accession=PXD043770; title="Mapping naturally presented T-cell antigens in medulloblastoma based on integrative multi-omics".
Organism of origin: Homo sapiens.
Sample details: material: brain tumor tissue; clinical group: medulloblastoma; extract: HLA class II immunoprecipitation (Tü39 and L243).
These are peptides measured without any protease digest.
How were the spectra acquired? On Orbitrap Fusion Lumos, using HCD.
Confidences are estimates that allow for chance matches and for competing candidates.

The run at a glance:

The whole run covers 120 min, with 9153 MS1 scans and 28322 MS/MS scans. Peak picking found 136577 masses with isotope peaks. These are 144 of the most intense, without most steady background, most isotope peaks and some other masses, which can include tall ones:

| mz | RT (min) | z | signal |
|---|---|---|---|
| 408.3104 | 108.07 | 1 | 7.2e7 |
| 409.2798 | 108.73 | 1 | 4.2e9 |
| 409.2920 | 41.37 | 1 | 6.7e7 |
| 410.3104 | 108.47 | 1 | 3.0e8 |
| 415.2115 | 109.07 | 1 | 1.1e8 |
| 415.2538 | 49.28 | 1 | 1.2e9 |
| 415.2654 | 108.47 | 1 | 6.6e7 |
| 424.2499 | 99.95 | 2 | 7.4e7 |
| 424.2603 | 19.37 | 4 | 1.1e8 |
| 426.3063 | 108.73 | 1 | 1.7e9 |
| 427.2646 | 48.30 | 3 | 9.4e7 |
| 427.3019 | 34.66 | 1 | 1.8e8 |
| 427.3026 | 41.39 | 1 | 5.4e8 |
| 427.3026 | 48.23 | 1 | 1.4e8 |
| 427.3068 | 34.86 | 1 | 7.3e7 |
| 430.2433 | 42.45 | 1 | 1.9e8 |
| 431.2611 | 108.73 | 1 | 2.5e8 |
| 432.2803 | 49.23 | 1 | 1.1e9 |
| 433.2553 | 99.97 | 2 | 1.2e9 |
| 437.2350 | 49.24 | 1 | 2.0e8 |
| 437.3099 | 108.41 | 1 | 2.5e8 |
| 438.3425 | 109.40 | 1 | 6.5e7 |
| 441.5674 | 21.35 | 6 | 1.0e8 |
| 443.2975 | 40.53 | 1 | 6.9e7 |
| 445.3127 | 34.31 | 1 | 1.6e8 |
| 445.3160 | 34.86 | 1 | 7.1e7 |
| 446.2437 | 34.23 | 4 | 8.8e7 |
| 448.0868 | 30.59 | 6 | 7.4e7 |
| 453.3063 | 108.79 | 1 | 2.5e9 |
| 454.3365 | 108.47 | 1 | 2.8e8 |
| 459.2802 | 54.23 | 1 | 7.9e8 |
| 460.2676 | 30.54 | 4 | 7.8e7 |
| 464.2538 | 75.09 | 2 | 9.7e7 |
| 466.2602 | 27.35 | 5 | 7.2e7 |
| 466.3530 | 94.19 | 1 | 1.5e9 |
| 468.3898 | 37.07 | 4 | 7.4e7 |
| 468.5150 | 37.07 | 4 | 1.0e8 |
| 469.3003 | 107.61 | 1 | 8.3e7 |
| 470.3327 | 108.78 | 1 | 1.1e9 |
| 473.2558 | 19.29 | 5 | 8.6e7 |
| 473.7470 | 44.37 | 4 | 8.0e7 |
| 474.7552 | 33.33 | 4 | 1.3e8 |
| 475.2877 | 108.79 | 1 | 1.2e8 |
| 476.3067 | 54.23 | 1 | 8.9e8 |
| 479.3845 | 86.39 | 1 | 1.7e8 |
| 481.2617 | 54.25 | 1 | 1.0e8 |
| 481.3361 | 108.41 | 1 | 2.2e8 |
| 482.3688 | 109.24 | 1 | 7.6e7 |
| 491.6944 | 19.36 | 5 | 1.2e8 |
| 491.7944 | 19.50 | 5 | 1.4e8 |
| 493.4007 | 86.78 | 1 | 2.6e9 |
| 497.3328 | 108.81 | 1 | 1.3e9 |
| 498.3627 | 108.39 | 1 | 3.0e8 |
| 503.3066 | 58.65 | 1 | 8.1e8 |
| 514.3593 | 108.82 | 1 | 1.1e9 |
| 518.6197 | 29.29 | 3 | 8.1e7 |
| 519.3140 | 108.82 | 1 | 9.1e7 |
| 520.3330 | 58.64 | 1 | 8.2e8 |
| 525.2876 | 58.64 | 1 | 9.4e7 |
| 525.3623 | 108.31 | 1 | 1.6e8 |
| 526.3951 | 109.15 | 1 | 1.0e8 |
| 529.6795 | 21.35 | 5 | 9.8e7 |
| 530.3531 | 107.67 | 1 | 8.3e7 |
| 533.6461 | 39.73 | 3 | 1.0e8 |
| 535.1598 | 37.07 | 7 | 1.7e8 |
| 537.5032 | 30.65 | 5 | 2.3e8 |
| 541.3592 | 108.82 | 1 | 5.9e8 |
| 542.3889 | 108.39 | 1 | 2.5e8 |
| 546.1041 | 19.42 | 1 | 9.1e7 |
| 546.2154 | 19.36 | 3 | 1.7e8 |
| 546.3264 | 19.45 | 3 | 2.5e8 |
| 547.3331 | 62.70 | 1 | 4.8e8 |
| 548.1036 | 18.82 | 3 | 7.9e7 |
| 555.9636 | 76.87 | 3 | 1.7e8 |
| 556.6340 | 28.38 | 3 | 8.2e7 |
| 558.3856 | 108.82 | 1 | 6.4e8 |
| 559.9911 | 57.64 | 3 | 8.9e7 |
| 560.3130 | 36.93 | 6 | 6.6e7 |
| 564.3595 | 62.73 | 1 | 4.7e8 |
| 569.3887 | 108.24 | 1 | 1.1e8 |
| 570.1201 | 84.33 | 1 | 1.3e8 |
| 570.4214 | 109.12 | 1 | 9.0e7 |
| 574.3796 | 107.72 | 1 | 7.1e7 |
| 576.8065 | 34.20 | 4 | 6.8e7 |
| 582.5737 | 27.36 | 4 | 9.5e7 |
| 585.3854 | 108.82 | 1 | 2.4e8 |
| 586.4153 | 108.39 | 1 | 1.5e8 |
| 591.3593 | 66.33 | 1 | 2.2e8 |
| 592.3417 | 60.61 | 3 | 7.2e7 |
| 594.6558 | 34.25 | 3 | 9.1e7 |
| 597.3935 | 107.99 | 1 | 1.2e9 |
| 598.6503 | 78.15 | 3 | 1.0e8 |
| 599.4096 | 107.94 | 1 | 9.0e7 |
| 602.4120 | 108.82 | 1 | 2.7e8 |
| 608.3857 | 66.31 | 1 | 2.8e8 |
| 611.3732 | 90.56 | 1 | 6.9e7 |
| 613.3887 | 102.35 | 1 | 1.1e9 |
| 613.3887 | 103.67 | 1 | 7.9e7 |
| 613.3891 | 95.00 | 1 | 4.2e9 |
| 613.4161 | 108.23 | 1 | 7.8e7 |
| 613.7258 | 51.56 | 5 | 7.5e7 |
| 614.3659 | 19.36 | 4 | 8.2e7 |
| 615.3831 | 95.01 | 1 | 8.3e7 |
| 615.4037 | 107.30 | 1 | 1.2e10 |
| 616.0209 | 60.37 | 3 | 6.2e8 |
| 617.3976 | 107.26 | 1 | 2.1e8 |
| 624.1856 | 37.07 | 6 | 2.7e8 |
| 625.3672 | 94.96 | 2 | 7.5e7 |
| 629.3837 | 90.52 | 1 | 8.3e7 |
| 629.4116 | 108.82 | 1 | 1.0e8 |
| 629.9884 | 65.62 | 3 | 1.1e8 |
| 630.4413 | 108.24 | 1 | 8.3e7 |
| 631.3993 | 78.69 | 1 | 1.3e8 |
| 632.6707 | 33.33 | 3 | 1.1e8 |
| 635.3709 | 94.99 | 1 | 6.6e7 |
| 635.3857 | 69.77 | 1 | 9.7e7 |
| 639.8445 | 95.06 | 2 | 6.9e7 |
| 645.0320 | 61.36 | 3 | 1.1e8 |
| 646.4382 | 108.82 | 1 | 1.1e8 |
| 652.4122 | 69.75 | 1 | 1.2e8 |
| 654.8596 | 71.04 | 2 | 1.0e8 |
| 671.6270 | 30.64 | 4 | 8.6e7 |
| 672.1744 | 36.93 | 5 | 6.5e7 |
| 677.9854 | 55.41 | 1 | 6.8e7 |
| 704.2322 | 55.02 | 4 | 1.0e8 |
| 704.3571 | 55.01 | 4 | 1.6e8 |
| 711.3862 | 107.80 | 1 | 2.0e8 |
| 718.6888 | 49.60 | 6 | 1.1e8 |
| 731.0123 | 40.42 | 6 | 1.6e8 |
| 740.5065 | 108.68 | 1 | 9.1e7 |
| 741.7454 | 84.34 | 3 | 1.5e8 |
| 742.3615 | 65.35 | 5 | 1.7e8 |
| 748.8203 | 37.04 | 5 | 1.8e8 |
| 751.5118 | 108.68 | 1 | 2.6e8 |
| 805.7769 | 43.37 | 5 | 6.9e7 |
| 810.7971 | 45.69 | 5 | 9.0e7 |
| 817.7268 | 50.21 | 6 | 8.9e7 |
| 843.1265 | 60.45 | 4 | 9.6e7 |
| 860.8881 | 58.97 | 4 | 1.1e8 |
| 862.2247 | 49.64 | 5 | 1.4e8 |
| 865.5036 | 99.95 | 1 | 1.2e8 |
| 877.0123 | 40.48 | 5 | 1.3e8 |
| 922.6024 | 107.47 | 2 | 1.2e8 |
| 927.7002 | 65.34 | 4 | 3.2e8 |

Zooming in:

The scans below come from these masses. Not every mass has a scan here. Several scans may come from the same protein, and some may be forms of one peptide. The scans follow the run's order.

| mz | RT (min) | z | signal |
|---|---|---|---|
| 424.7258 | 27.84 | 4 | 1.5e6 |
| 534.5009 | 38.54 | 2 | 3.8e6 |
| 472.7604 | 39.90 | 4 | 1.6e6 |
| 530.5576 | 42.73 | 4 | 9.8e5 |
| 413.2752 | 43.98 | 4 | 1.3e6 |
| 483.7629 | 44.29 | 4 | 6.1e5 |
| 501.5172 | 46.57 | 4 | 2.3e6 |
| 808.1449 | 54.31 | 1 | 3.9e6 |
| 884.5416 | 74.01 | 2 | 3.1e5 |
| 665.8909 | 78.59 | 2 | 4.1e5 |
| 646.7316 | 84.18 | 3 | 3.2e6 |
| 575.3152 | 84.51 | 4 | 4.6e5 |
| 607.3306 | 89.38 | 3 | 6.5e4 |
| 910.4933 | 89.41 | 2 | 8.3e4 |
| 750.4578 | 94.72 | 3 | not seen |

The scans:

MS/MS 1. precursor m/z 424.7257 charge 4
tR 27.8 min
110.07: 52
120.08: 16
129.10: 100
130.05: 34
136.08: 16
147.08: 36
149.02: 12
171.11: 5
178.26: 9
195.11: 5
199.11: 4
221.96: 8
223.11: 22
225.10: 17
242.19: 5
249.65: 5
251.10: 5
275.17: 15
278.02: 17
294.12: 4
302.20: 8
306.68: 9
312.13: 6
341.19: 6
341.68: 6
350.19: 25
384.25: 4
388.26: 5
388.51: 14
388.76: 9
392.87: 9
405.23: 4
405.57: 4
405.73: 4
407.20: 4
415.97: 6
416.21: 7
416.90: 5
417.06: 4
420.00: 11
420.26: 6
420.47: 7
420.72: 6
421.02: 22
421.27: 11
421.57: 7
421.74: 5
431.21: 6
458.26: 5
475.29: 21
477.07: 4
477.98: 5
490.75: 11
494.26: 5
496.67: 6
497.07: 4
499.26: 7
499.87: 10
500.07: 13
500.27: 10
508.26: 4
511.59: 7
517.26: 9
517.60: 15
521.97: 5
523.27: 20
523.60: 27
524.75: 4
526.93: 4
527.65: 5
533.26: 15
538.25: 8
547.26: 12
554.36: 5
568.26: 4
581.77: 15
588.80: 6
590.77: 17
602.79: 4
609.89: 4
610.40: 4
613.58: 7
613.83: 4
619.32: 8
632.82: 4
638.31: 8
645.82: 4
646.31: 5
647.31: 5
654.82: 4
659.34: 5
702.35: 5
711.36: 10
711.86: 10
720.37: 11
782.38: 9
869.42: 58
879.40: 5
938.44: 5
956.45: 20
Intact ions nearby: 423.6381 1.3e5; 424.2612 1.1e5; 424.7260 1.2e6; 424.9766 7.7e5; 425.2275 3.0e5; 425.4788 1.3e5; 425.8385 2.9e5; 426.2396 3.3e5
Marked peaks: 147.08 -> y1 +Q | 275.17 -> y2 +K | 388.26 -> y3 +L | 475.29 -> y4 +S | 306.68 -> y5 2+ +H | 350.19 -> y6 2+ +S | 524.75 -> y9 2+ +AYD | 659.34 -> y11 2+ +IR | 494.26 -> y12 3+ +Y | 523.27 -> y13 3+ +S | 499.26 -> b8 2+ | 654.82 -> b11 2+ +SHS | 711.36 -> b12 2+ +L | 130.05 -> y1-NH3 | 458.26 -> y4-NH3 | 341.19 -> y6-H2O 2+ | 341.68 -> y6-NH3 2+ | 199.11 -> b2-NH3 | 490.75 -> b8-NH3 2+ | 602.79 -> b10-NH3 2+ | 645.82 -> b11-H2O 2+ | 646.31 -> b11-NH3 2+ | 702.35 -> b12-H2O 2+ | 420.47 -> precursor-NH3 4+ | 294.12 -> int(SHS-H2O) | 312.13 -> int(SHS) | 110.07 -> immonium H | 136.08 -> immonium Y | 420.72 -> precursor-NH3 4+ isotope | 523.60 -> y13 3+ isotope | 711.86 -> b12 2+ isotope
Peptide: KSYIRAYDSHSLKQ
Reliability: confident
Next best: none
Protein: ATP-dependent RNA helicase DDX18 (DDX18, Q9NVP1)

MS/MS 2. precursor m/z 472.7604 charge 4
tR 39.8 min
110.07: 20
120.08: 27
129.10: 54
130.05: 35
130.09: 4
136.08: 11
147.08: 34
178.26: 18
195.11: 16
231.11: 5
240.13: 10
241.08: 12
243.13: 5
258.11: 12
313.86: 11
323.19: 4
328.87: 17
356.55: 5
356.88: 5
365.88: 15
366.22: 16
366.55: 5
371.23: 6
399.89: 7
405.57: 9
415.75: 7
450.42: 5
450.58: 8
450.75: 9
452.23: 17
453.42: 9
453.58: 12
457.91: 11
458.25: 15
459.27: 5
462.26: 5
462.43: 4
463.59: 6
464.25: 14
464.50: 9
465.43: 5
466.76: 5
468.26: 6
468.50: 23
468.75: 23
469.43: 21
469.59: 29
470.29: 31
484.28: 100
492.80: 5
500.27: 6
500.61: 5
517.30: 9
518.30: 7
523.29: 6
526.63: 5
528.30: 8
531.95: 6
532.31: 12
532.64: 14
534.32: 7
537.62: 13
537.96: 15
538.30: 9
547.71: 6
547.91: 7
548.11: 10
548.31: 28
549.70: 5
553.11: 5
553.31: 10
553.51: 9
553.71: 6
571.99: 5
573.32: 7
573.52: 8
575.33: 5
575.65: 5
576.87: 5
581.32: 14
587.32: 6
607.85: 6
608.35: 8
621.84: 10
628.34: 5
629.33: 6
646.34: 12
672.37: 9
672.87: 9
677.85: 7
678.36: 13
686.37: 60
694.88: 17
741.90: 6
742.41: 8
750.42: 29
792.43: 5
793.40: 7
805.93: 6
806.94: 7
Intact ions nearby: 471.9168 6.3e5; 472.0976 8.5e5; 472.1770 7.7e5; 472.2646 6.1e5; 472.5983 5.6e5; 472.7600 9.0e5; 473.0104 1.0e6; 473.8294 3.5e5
Marked peaks: 147.08 -> y1 +Q | 517.30 -> y4 +KIE | 646.34 -> y5 +E | 793.40 -> y6 +F | 575.33 -> b5 | 366.22 -> b6 2+ +R | 415.75 -> b7 2+ +V | 484.28 -> b8 2+ +H | 323.19 -> b8 3+ | 548.31 -> b9 2+ +Q | 365.88 -> b9 3+ | 621.84 -> b10 2+ +F | 686.37 -> b11 2+ +E | 457.91 -> b11 3+ | 750.42 -> b12 2+ +K | 500.61 -> b12 3+ | 538.30 -> b13 3+ +I | 581.32 -> b14 3+ +E | 130.05 -> y1-NH3 | 258.11 -> y2-H2O | 500.27 -> y4-NH3 | 452.23 -> y7-H2O 2+ | 806.94 -> y13-H2O 2+ | 677.85 -> b11-NH3 2+ | 741.90 -> b12-NH3 2+ | 468.26 -> precursor-H2O 4+ | 468.50 -> precursor-NH3 4+ | 243.13 -> int(IE) | 371.23 -> int(EKI) | 518.30 -> int(FEKI) | 110.07 -> immonium H | 120.08 -> immonium F | 458.25 -> b11 3+ isotope | 468.75 -> precursor-NH3 4+ isotope | 742.41 -> b12-NH3 2+ isotope
Peptide: TRGIFRVHQFEKIEQ
Reliability: confident
Next best: none
Protein: Serine--tRNA ligase, cytoplasmic (SARS1, P49591)

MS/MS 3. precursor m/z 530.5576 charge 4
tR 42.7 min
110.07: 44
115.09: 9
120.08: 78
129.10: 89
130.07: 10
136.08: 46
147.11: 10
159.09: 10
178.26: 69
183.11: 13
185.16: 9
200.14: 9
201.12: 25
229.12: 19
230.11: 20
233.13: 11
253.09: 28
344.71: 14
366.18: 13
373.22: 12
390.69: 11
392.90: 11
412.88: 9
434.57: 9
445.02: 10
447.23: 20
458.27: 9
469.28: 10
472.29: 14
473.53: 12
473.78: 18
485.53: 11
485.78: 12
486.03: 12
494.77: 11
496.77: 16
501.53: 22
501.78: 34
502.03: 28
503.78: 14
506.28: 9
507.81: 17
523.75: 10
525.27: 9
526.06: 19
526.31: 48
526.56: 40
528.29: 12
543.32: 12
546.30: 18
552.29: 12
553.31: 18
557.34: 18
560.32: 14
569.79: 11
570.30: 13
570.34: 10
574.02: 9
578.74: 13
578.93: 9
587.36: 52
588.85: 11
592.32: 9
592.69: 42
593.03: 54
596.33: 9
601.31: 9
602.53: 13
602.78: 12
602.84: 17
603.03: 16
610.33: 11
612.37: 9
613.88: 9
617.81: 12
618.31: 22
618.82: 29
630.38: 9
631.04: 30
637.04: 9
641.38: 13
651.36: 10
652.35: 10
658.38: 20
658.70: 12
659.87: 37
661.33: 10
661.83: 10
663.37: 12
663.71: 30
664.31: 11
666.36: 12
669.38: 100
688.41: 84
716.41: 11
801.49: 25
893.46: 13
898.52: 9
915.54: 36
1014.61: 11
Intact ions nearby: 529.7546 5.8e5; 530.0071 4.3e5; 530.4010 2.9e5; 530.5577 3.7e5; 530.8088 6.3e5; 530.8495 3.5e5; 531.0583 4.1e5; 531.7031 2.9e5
Marked peaks: 147.11 -> y1 +K | 587.36 -> y5 | 688.41 -> y6 +T | 344.71 -> y6 2+ | 801.49 -> y7 +L | 915.54 -> y8 +N | 458.27 -> y8 2+ | 1014.61 -> y9 +V | 507.81 -> y9 2+ | 557.34 -> y10 2+ +V | 613.88 -> y11 2+ +I | 592.69 -> y16 3+ | 631.04 -> y17 3+ +D | 473.53 -> y17 4+ | 669.38 -> y18 3+ +D | 229.12 -> b2 +ID | 893.46 -> b8 | 447.23 -> b8 2+ | 503.78 -> b9 2+ +I | 553.31 -> b10 2+ +V | 602.84 -> b11 2+ +V | 659.87 -> b12 2+ +N | 658.38 -> b18 3+ | 129.10 -> y1-H2O | 570.34 -> y5-NH3 | 898.52 -> y8-NH3 | 494.77 -> b9-H2O 2+ | 651.36 -> b12-NH3 2+ | 201.12 -> a2 | 526.06 -> precursor-H2O 4+ | 526.31 -> precursor-NH3 4+ | 110.07 -> immonium H | 473.78 -> y17 4+ isotope | 526.56 -> precursor-NH3 4+ isotope | 593.03 -> y16 3+ isotope
Peptide: IDDHRAGKIVVNLTGRLNK
Reliability: confident
Next best: none
Protein: Small ribosomal subunit protein uS8 (RPS15A, P62244)

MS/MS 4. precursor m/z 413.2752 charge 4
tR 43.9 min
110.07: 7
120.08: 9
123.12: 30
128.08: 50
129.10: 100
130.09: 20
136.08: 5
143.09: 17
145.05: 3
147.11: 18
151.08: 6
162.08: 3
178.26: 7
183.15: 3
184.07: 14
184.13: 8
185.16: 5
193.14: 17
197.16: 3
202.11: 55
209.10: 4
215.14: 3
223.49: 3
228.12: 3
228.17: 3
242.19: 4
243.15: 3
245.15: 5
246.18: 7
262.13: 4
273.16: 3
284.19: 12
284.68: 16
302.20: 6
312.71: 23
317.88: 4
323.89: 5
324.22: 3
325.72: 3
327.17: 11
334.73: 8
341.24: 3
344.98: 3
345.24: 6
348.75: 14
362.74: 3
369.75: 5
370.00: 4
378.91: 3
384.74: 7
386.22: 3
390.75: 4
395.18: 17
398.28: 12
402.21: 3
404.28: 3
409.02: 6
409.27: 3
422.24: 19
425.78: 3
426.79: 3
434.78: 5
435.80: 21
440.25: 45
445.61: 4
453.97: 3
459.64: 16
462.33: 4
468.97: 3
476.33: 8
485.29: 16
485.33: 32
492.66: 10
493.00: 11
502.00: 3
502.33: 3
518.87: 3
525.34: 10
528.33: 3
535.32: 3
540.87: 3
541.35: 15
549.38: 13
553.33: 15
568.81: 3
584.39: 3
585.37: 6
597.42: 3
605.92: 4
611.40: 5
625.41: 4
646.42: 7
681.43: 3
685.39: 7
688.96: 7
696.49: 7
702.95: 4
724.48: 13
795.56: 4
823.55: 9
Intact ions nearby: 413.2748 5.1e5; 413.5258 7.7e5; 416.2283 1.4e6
Marked peaks: 147.11 -> y1 +K | 246.18 -> y2 +V | 435.80 -> y7 2+ | 485.33 -> y8 2+ +V | 323.89 -> y8 3+ | 549.38 -> y9 2+ +K | 605.92 -> y10 2+ +L | 404.28 -> y10 3+ | 327.17 -> b3 +(pyro)-QSK | 440.25 -> b4 +I | 553.33 -> b5 +L | 681.43 -> b6 +K | 390.75 -> b7 2+ +V | 525.34 -> b9 2+ +IR | 646.42 -> b11 2+ +KN | 702.95 -> b12 2+ +L | 468.97 -> b12 3+ | 502.00 -> b13 3+ +V | 129.10 -> y1-H2O | 130.09 -> y1-NH3 | 228.17 -> y2-H2O | 540.87 -> y9-NH3 2+ | 422.24 -> b4-H2O | 535.32 -> b5-H2O | 409.02 -> precursor-NH3 4+ | 409.27 -> precursor-NH3 4+ isotope | 502.33 -> b13 3+ isotope
Peptide: (pyro)-QSKILKVIRKNLVK
Reliability: tentative
Next best: (pyro)-QSKILKVIRKNIVK - tentative
Protein: Heat shock protein HSP 90-alpha (HSP90AA1, P07900) (or a close relative)

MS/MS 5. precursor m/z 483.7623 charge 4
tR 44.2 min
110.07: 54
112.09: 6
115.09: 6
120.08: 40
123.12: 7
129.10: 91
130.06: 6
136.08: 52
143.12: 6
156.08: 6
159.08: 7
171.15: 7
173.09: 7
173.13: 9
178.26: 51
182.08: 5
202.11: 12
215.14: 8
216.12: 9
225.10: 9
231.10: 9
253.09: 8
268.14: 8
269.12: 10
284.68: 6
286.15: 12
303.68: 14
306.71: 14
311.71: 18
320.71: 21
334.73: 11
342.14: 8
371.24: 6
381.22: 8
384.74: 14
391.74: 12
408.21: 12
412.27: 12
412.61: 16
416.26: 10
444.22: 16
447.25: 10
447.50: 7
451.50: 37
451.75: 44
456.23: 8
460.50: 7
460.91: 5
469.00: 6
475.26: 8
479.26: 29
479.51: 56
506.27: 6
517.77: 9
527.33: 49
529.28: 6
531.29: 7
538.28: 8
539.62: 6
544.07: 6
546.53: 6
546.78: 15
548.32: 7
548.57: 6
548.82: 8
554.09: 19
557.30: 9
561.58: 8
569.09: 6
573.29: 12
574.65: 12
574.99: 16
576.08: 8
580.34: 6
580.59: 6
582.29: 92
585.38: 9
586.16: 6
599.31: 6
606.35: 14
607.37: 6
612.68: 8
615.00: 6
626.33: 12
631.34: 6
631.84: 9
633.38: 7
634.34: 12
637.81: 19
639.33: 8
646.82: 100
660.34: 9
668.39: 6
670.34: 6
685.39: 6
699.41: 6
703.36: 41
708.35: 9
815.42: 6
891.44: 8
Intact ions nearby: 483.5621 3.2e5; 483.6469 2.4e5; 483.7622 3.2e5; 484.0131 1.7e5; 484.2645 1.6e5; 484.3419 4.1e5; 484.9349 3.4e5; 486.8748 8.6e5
Marked peaks: 531.29 -> y4 | 546.78 -> y8 2+ | 582.29 -> y9 2+ +A | 646.82 -> y10 2+ +E | 703.36 -> y11 2+ +L | 451.50 -> y14 4+ +RIK | 286.15 -> b2 +ER | 527.33 -> b4 +IK | 320.71 -> b5 2+ +L | 573.29 -> y9-H2O 2+ | 637.81 -> y10-H2O 2+ | 268.14 -> b2-H2O | 269.12 -> b2-NH3 | 381.22 -> b3-H2O | 311.71 -> b5-H2O 2+ | 371.24 -> a3 | 479.26 -> precursor-H2O 4+ | 479.51 -> precursor-NH3 4+ | 112.09 -> immonium R-NH3 | 120.08 -> immonium F | 451.75 -> y14 4+ isotope
Peptide: ERIKLEAERFENLRE
Reliability: confident
Next best: none
Protein: Serine--tRNA ligase, cytoplasmic (SARS1, P49591)

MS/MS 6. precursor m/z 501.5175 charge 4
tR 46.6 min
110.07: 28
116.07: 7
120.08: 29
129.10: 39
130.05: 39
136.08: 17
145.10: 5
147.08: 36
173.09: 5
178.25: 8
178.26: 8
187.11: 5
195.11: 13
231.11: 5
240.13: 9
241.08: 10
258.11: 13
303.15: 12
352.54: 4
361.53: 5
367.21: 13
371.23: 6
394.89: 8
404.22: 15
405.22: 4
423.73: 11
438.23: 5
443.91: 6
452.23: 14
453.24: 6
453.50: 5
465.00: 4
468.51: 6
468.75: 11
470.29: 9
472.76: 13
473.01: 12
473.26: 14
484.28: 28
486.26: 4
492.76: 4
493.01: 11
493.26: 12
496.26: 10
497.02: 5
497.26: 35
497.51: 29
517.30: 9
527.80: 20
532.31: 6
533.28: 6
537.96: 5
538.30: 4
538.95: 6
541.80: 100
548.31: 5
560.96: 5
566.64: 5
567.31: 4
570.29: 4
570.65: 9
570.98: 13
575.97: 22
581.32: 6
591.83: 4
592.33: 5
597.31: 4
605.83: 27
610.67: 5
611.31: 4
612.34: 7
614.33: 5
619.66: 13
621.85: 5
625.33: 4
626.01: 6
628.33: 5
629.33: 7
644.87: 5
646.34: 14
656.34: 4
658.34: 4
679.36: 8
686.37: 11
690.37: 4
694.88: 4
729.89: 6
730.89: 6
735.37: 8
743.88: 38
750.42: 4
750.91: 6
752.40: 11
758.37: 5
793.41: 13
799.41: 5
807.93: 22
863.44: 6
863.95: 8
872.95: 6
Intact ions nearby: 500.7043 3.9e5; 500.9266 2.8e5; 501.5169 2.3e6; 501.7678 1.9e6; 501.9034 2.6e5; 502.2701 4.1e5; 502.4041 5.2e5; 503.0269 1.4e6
Compared with scan 2, the neutral mass is about 115.03 Da heavier. Recurring here: that scan's y1, y4, y5 and y6. Shifted by that mass, divided by the ion's charge: scan 2's b6 2+ to 423.73 (b7 2+ here), b7 2+ to 473.26 (b8 2+ here), b8 2+ to 541.80 (b9 2+ here), b8 3+ to 361.53 (b9 3+ here), b9 2+ to 605.83 (b10 2+ here).
Marked peaks: 147.08 -> y1 +Q | 517.30 -> y4 +KIE | 646.34 -> y5 +E | 793.41 -> y6 +F | 730.89 -> y11 2+ | 472.76 -> y15 4+ | 423.73 -> b7 2+ | 473.26 -> b8 2+ +V | 541.80 -> b9 2+ +H | 361.53 -> b9 3+ | 605.83 -> b10 2+ +Q | 404.22 -> b10 3+ | 679.36 -> b11 2+ +F | 453.24 -> b11 3+ | 743.88 -> b12 2+ +E | 496.26 -> b12 3+ | 807.93 -> b13 2+ +K | 538.95 -> b13 3+ | 619.66 -> b15 3+ +IE | 130.05 -> y1-NH3 | 258.11 -> y2-H2O | 628.33 -> y5-H2O | 452.23 -> y7-H2O 2+ | 570.29 -> y9-H2O 2+ | 533.28 -> b9-NH3 2+ | 597.31 -> b10-NH3 2+ | 735.37 -> b12-NH3 2+ | 799.41 -> b13-NH3 2+ | 497.02 -> precursor-H2O 4+ | 497.26 -> precursor-NH3 4+ | 371.23 -> int(EKI) | 405.22 -> int(FEK) | 110.07 -> immonium H | 120.08 -> immonium F | 473.01 -> y15 4+ isotope | 497.51 -> precursor-NH3 4+ isotope
Peptide: DTRGIFRVHQFEKIEQ
Reliability: confident
Next best: none
Protein: Serine--tRNA ligase, cytoplasmic (SARS1, P49591)

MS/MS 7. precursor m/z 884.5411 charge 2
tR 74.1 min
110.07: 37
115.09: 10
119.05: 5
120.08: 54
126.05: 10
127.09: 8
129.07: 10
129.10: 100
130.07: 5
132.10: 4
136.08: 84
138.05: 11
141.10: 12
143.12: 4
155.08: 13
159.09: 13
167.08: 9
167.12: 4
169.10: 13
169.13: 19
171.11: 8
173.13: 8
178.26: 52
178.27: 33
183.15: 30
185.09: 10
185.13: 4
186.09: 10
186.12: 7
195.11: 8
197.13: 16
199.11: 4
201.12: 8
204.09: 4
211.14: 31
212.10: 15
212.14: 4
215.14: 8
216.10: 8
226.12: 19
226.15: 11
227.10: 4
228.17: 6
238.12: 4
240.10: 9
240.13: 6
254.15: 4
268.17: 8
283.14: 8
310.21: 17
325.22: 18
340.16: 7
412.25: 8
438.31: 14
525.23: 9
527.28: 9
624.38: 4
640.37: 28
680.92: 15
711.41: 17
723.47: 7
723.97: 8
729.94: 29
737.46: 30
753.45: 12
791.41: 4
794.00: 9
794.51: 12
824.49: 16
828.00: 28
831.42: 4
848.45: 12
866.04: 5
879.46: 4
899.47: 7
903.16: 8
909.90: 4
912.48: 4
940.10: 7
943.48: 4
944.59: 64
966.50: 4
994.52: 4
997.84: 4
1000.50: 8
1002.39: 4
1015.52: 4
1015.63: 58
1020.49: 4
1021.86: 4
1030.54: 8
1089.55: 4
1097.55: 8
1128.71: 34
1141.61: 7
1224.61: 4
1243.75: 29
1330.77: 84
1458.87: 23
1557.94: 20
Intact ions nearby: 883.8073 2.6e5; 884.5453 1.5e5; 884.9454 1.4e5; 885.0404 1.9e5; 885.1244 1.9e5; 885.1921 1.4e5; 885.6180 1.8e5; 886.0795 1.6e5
Marked peaks: 944.59 -> y8 | 1015.63 -> y9 +A | 1128.71 -> y10 +I | 1243.75 -> y11 +D | 1330.77 -> y12 +S | 1458.87 -> y13 +K | 729.94 -> y13 2+ | 1557.94 -> y14 +V | 828.00 -> y15 2+ +P | 211.14 -> b2 +IP | 310.21 -> b3 +V | 438.31 -> b4 +K | 640.37 -> b6 +SD | 753.45 -> b7 +I | 824.49 -> b8 +A | 624.38 -> b12 2+ | 680.92 -> b13 2+ +L | 737.46 -> b14 2+ +L | 794.00 -> b15 2+ +I | 183.15 -> a2 | 141.10 -> int(AP-CO) | 143.12 -> int(VA-CO) | 169.10 -> int(AP) | 169.13 -> int(PV-CO) | 171.11 -> int(VA) | 185.13 -> int(IA) | 197.13 -> int(PV) | 228.17 -> int(VK) | 268.17 -> int(APV) | 325.22 -> int(PVK) | 412.25 -> int(PVKS) | 527.28 -> int(PVKSD) | 136.08 -> immonium Y | 794.51 -> b15 2+ isotope
Peptide: IPVKSDIAPVARLLIY
Reliability: confident
Next best: none
Protein: Alpha-2-macroglobulin (A2M, P01023)

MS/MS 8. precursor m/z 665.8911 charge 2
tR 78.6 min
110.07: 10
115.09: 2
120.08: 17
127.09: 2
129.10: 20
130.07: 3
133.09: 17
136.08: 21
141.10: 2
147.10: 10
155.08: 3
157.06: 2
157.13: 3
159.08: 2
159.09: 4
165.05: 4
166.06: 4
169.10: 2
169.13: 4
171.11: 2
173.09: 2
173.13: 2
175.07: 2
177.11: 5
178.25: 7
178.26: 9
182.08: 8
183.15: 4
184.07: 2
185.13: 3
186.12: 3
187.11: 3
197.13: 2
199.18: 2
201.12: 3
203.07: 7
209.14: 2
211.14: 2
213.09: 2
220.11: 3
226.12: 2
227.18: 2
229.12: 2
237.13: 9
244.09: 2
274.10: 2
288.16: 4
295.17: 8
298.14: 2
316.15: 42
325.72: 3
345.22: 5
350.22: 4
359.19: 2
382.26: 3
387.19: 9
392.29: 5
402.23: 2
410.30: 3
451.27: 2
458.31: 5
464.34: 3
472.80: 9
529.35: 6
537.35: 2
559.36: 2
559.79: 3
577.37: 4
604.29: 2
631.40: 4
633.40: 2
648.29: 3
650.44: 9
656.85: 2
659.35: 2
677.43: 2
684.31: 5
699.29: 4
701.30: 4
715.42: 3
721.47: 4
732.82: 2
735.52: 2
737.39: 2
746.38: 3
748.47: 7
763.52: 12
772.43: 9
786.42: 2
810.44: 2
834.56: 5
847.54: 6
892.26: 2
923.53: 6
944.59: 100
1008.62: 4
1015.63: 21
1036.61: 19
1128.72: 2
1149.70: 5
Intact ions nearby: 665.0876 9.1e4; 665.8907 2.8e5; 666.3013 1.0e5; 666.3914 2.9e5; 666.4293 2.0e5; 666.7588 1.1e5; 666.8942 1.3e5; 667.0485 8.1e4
Relative to scan 7, the neutral mass is about 437.30 Da lighter. Shared peaks include that scan's y8, y9 and y10. Shifted by that mass: scan 7's b6 to 203.07 (b2 here), b7 to 316.15 (b3 here), b8 to 387.19 (b4 here).
Marked peaks: 182.08 -> y1 +Y | 295.17 -> y2 +I | 677.43 -> y5 +RLL | 748.47 -> y6 +A | 847.54 -> y7 +V | 944.59 -> y8 +P | 472.80 -> y8 2+ | 1015.63 -> y9 +A | 1128.72 -> y10 +I | 203.07 -> b2 +SD | 316.15 -> b3 +I | 387.19 -> b4 +A | 810.44 -> b8 | 923.53 -> b9 +L | 1036.61 -> b10 +L | 1149.70 -> b11 +I | 298.14 -> b3-H2O | 175.07 -> a2 | 288.16 -> a3 | 359.19 -> a4 | 1008.62 -> a10 | 141.10 -> int(AP-CO) | 157.13 -> int(IA-CO) | 169.10 -> int(AP) | 169.13 -> int(PV-CO) | 171.11 -> int(VA) | 185.13 -> int(IA) | 197.13 -> int(PV) | 199.18 -> int(LL-CO) | 201.12 -> int(DI-CO) | 227.18 -> int(LL) | 229.12 -> int(DI) | 537.35 -> int(PVARL) | 650.44 -> int(PVARLL) | 136.08 -> immonium Y
Peptide: SDIAPVARLLIY
Reliability: confident
Next best: none
Protein: Alpha-2-macroglobulin (A2M, P01023)

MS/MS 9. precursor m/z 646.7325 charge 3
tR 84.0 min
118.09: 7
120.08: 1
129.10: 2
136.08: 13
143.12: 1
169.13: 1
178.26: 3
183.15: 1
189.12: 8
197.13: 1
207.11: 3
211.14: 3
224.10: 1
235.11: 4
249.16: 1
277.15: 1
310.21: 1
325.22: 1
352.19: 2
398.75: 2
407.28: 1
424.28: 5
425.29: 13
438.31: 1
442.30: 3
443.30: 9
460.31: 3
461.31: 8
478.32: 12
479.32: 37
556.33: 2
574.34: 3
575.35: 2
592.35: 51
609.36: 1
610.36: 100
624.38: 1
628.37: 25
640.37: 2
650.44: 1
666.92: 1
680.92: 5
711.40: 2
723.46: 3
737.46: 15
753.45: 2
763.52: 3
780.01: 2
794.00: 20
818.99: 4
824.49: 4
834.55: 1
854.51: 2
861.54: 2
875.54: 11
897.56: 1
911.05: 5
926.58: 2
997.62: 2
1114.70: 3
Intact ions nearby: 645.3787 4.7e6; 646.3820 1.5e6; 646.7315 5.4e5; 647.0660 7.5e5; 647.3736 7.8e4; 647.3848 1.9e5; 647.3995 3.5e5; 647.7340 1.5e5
Compared with scan 7, this peptide measures about 170.11 Da heavier. Recurring here: scan 7's b4, b6, b7, b8, b12 2+, b13 2+, b14 2+ and b15 2+. Moved by the same mass: scan 7's y8 to 1114.70 (y10 here).
Marked peaks: 118.09 -> y1 +V | 189.12 -> y2 +A | 352.19 -> y3 +Y | 1114.70 -> y10 | 211.14 -> b2 +IP | 310.21 -> b3 +V | 438.31 -> b4 +K | 640.37 -> b6 +SD | 753.45 -> b7 +I | 824.49 -> b8 +A | 624.38 -> b12 2+ | 680.92 -> b13 2+ +L | 737.46 -> b14 2+ +L | 794.00 -> b15 2+ +I | 875.54 -> b16 2+ +Y | 911.05 -> b17 2+ +A | 183.15 -> a2 | 325.22 -> int(PVK) | 650.44 -> int(PVARLL) | 136.08 -> immonium Y
Peptide: IPVKSDIAPVARLLIYAV
Reliability: confident
Next best: none
Protein: Alpha-2-macroglobulin (A2M, P01023)

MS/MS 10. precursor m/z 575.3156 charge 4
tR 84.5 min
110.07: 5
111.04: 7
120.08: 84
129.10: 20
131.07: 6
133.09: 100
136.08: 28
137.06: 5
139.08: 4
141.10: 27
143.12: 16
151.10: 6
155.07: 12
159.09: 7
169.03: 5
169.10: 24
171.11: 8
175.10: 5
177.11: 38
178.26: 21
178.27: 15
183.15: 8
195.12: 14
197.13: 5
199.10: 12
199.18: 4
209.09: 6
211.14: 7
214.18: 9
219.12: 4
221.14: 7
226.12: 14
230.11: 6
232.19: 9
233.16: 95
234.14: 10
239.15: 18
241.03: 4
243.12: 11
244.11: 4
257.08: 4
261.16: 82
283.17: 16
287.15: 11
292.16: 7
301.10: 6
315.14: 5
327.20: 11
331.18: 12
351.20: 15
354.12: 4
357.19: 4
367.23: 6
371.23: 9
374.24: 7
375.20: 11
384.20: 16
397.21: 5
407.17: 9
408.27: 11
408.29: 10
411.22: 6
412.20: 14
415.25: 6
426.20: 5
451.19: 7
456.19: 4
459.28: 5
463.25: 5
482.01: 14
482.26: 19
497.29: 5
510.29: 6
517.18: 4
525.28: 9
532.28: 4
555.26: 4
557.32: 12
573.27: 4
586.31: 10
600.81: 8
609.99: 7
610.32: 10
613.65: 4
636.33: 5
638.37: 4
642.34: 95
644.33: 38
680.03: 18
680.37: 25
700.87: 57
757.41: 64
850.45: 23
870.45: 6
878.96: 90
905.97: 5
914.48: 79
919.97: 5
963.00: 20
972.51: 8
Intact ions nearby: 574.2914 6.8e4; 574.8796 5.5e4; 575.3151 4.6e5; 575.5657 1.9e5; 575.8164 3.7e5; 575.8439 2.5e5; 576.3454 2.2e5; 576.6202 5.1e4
Marked peaks: 411.22 -> y6 2+ | 532.28 -> y8 2+ +LE | 600.81 -> y9 2+ +H | 644.33 -> y10 2+ +S | 700.87 -> y11 2+ +L | 757.41 -> y12 2+ +I | 850.45 -> y13 2+ +W | 878.96 -> y14 2+ +G | 586.31 -> y14 3+ | 914.48 -> y15 2+ +A | 609.99 -> y15 3+ | 963.00 -> y16 2+ +P | 642.34 -> y16 3+ | 482.01 -> y16 4+ | 680.03 -> y17 3+ +L | 261.16 -> b2 +FL | 374.24 -> b3 +L | 870.45 -> y14-NH3 2+ | 905.97 -> y15-NH3 2+ | 233.16 -> a2 | 141.10 -> int(PA-CO) | 169.10 -> int(PA) | 183.15 -> int(LP-CO) | 211.14 -> int(LP) | 226.12 -> int(PAG) | 244.11 -> int(GW) | 315.14 -> int(AGW) | 357.19 -> int(GWI) | 412.20 -> int(PAGW) | 525.28 -> int(PAGWI) | 638.37 -> int(PAGWIL) | 110.07 -> immonium H | 120.08 -> immonium F | 136.08 -> immonium Y | 159.09 -> immonium W | 482.26 -> y16 4+ isotope | 610.32 -> y15 3+ isotope | 680.37 -> y17 3+ isotope
Peptide: FLLPAGWILSHLETYRRPE
Reliability: confident
Next best: none
Protein: Cytochrome c oxidase subunit 8A, mitochondrial (COX8A, P10176)

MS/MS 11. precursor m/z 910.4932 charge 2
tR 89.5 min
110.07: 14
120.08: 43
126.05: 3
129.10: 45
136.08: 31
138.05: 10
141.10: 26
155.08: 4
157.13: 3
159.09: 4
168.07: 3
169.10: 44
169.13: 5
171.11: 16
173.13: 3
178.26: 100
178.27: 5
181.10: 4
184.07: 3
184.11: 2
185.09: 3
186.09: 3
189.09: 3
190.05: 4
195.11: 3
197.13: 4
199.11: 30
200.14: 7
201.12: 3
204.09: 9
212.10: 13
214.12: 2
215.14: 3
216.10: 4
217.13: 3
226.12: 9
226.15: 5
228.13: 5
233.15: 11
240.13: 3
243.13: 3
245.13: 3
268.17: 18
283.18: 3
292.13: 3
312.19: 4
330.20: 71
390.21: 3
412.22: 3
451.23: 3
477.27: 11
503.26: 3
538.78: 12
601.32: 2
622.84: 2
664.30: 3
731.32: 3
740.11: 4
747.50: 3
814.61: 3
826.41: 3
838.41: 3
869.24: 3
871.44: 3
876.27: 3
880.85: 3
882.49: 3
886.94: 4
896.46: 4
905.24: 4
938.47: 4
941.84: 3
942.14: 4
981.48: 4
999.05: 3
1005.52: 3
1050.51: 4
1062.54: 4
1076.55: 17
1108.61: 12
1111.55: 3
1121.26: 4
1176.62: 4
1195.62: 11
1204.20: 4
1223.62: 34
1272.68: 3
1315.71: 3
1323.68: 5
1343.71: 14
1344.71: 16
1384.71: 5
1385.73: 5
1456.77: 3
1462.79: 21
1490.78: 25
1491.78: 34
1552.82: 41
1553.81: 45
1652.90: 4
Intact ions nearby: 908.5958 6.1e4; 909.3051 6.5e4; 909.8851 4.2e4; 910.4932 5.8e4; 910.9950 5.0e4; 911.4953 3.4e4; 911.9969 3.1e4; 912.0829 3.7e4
Marked peaks: 233.15 -> y2 +TL | 330.20 -> y3 +P | 477.27 -> y4 +F | 1108.61 -> y10 | 1384.71 -> y12 +FE | 1552.82 -> y14 +PA | 169.10 -> b2 +AP | 268.17 -> b3 +V | 1272.68 -> b12 | 1343.71 -> b13 +A | 1490.78 -> b14 +F | 215.14 -> y2-H2O | 312.19 -> y3-H2O | 141.10 -> a2 | 1315.71 -> a13 | 1462.79 -> a14 | 120.08 -> immonium F | 1344.71 -> b13 isotope | 1385.73 -> y12 isotope | 1491.78 -> b14 isotope | 1553.81 -> y14 isotope
Peptide: APVPAFEGRSFLAFPTL
Reliability: confident
Next best: none
Protein: Agrin (AGRN, O00468)

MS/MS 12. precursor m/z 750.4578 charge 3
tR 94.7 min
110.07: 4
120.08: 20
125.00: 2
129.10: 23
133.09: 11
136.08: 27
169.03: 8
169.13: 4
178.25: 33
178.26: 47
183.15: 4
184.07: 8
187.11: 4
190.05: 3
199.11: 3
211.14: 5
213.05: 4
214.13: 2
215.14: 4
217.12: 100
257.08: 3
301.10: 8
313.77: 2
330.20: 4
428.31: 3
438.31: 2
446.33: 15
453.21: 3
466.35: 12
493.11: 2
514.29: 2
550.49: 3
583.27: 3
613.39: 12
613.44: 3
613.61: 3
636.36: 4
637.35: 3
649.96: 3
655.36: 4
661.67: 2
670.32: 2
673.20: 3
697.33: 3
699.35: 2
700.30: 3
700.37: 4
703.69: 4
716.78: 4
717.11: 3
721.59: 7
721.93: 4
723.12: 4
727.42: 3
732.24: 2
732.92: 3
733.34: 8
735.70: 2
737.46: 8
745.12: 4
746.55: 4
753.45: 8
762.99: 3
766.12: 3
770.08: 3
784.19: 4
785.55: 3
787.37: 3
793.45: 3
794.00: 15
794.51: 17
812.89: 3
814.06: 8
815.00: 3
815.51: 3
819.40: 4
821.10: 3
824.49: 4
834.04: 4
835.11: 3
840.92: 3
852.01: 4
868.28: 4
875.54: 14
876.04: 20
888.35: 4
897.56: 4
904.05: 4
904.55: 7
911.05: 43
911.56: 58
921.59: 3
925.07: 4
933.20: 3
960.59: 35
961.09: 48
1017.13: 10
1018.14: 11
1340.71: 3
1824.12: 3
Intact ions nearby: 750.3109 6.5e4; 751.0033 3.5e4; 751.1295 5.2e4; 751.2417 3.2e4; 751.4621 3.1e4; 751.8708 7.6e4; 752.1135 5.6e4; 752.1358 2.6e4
Relative to scan 9, the neutral mass is about 311.18 Da heavier. Shared peaks include that scan's b2, b4, b7, b8, b14 2+, b15 2+, b16 2+ and b17 2+.
Marked peaks: 217.12 -> y2 +PT | 330.20 -> y3 +L | 211.14 -> b2 +IP | 438.31 -> b4 +VK | 753.45 -> b7 +SDI | 824.49 -> b8 +A | 737.46 -> b14 2+ | 794.00 -> b15 2+ +I | 875.54 -> b16 2+ +Y | 911.05 -> b17 2+ +A | 960.59 -> b18 2+ +V | 1017.13 -> b19 2+ +L | 199.11 -> y2-H2O | 183.15 -> a2 | 136.08 -> immonium Y | 794.51 -> b15 2+ isotope | 876.04 -> b16 2+ isotope | 911.56 -> b17 2+ isotope | 961.09 -> b18 2+ isotope
Peptide: IPVKSDIAPVARLLIYAVLPT
Reliability: confident
Next best: none
Protein: Alpha-2-macroglobulin (A2M, P01023)

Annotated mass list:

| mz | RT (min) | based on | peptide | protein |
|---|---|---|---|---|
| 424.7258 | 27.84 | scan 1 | KSYIRAYDSHSLKQ | DDX18 |
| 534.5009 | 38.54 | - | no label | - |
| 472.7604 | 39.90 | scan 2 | TRGIFRVHQFEKIEQ | SARS1 |
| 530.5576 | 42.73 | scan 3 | IDDHRAGKIVVNLTGRLNK | RPS15A |
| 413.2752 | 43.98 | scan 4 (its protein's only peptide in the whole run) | (pyro)-QSKILKVIRKNLVK (I or L uncertain) | HSP90AA1 (or a close relative) (rests on one peptide) |
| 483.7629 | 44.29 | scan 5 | ERIKLEAERFENLRE | SARS1 |
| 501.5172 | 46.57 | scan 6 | DTRGIFRVHQFEKIEQ | SARS1 |
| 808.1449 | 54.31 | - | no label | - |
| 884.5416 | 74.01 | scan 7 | IPVKSDIAPVARLLIY | A2M |
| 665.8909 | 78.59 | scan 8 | SDIAPVARLLIY | A2M |
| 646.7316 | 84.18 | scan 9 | IPVKSDIAPVARLLIYAV | A2M |
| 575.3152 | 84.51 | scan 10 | FLLPAGWILSHLETYRRPE | COX8A |
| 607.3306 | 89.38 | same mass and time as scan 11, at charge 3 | APVPAFEGRSFLAFPTL | AGRN |
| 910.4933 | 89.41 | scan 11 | APVPAFEGRSFLAFPTL | AGRN |
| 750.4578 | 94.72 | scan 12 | IPVKSDIAPVARLLIYAVLPT | A2M |

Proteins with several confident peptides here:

- Scans 2, 5 and 6: 3 peptides of Serine--tRNA ligase, cytoplasmic (SARS1, P49591). These scans cover residues 120-134 and 311-326 of its 514 residues.
- Scans 7, 8, 9 and 12: 4 peptides of Alpha-2-macroglobulin (A2M, P01023). These scans cover residues 528-548 of its 1474 residues.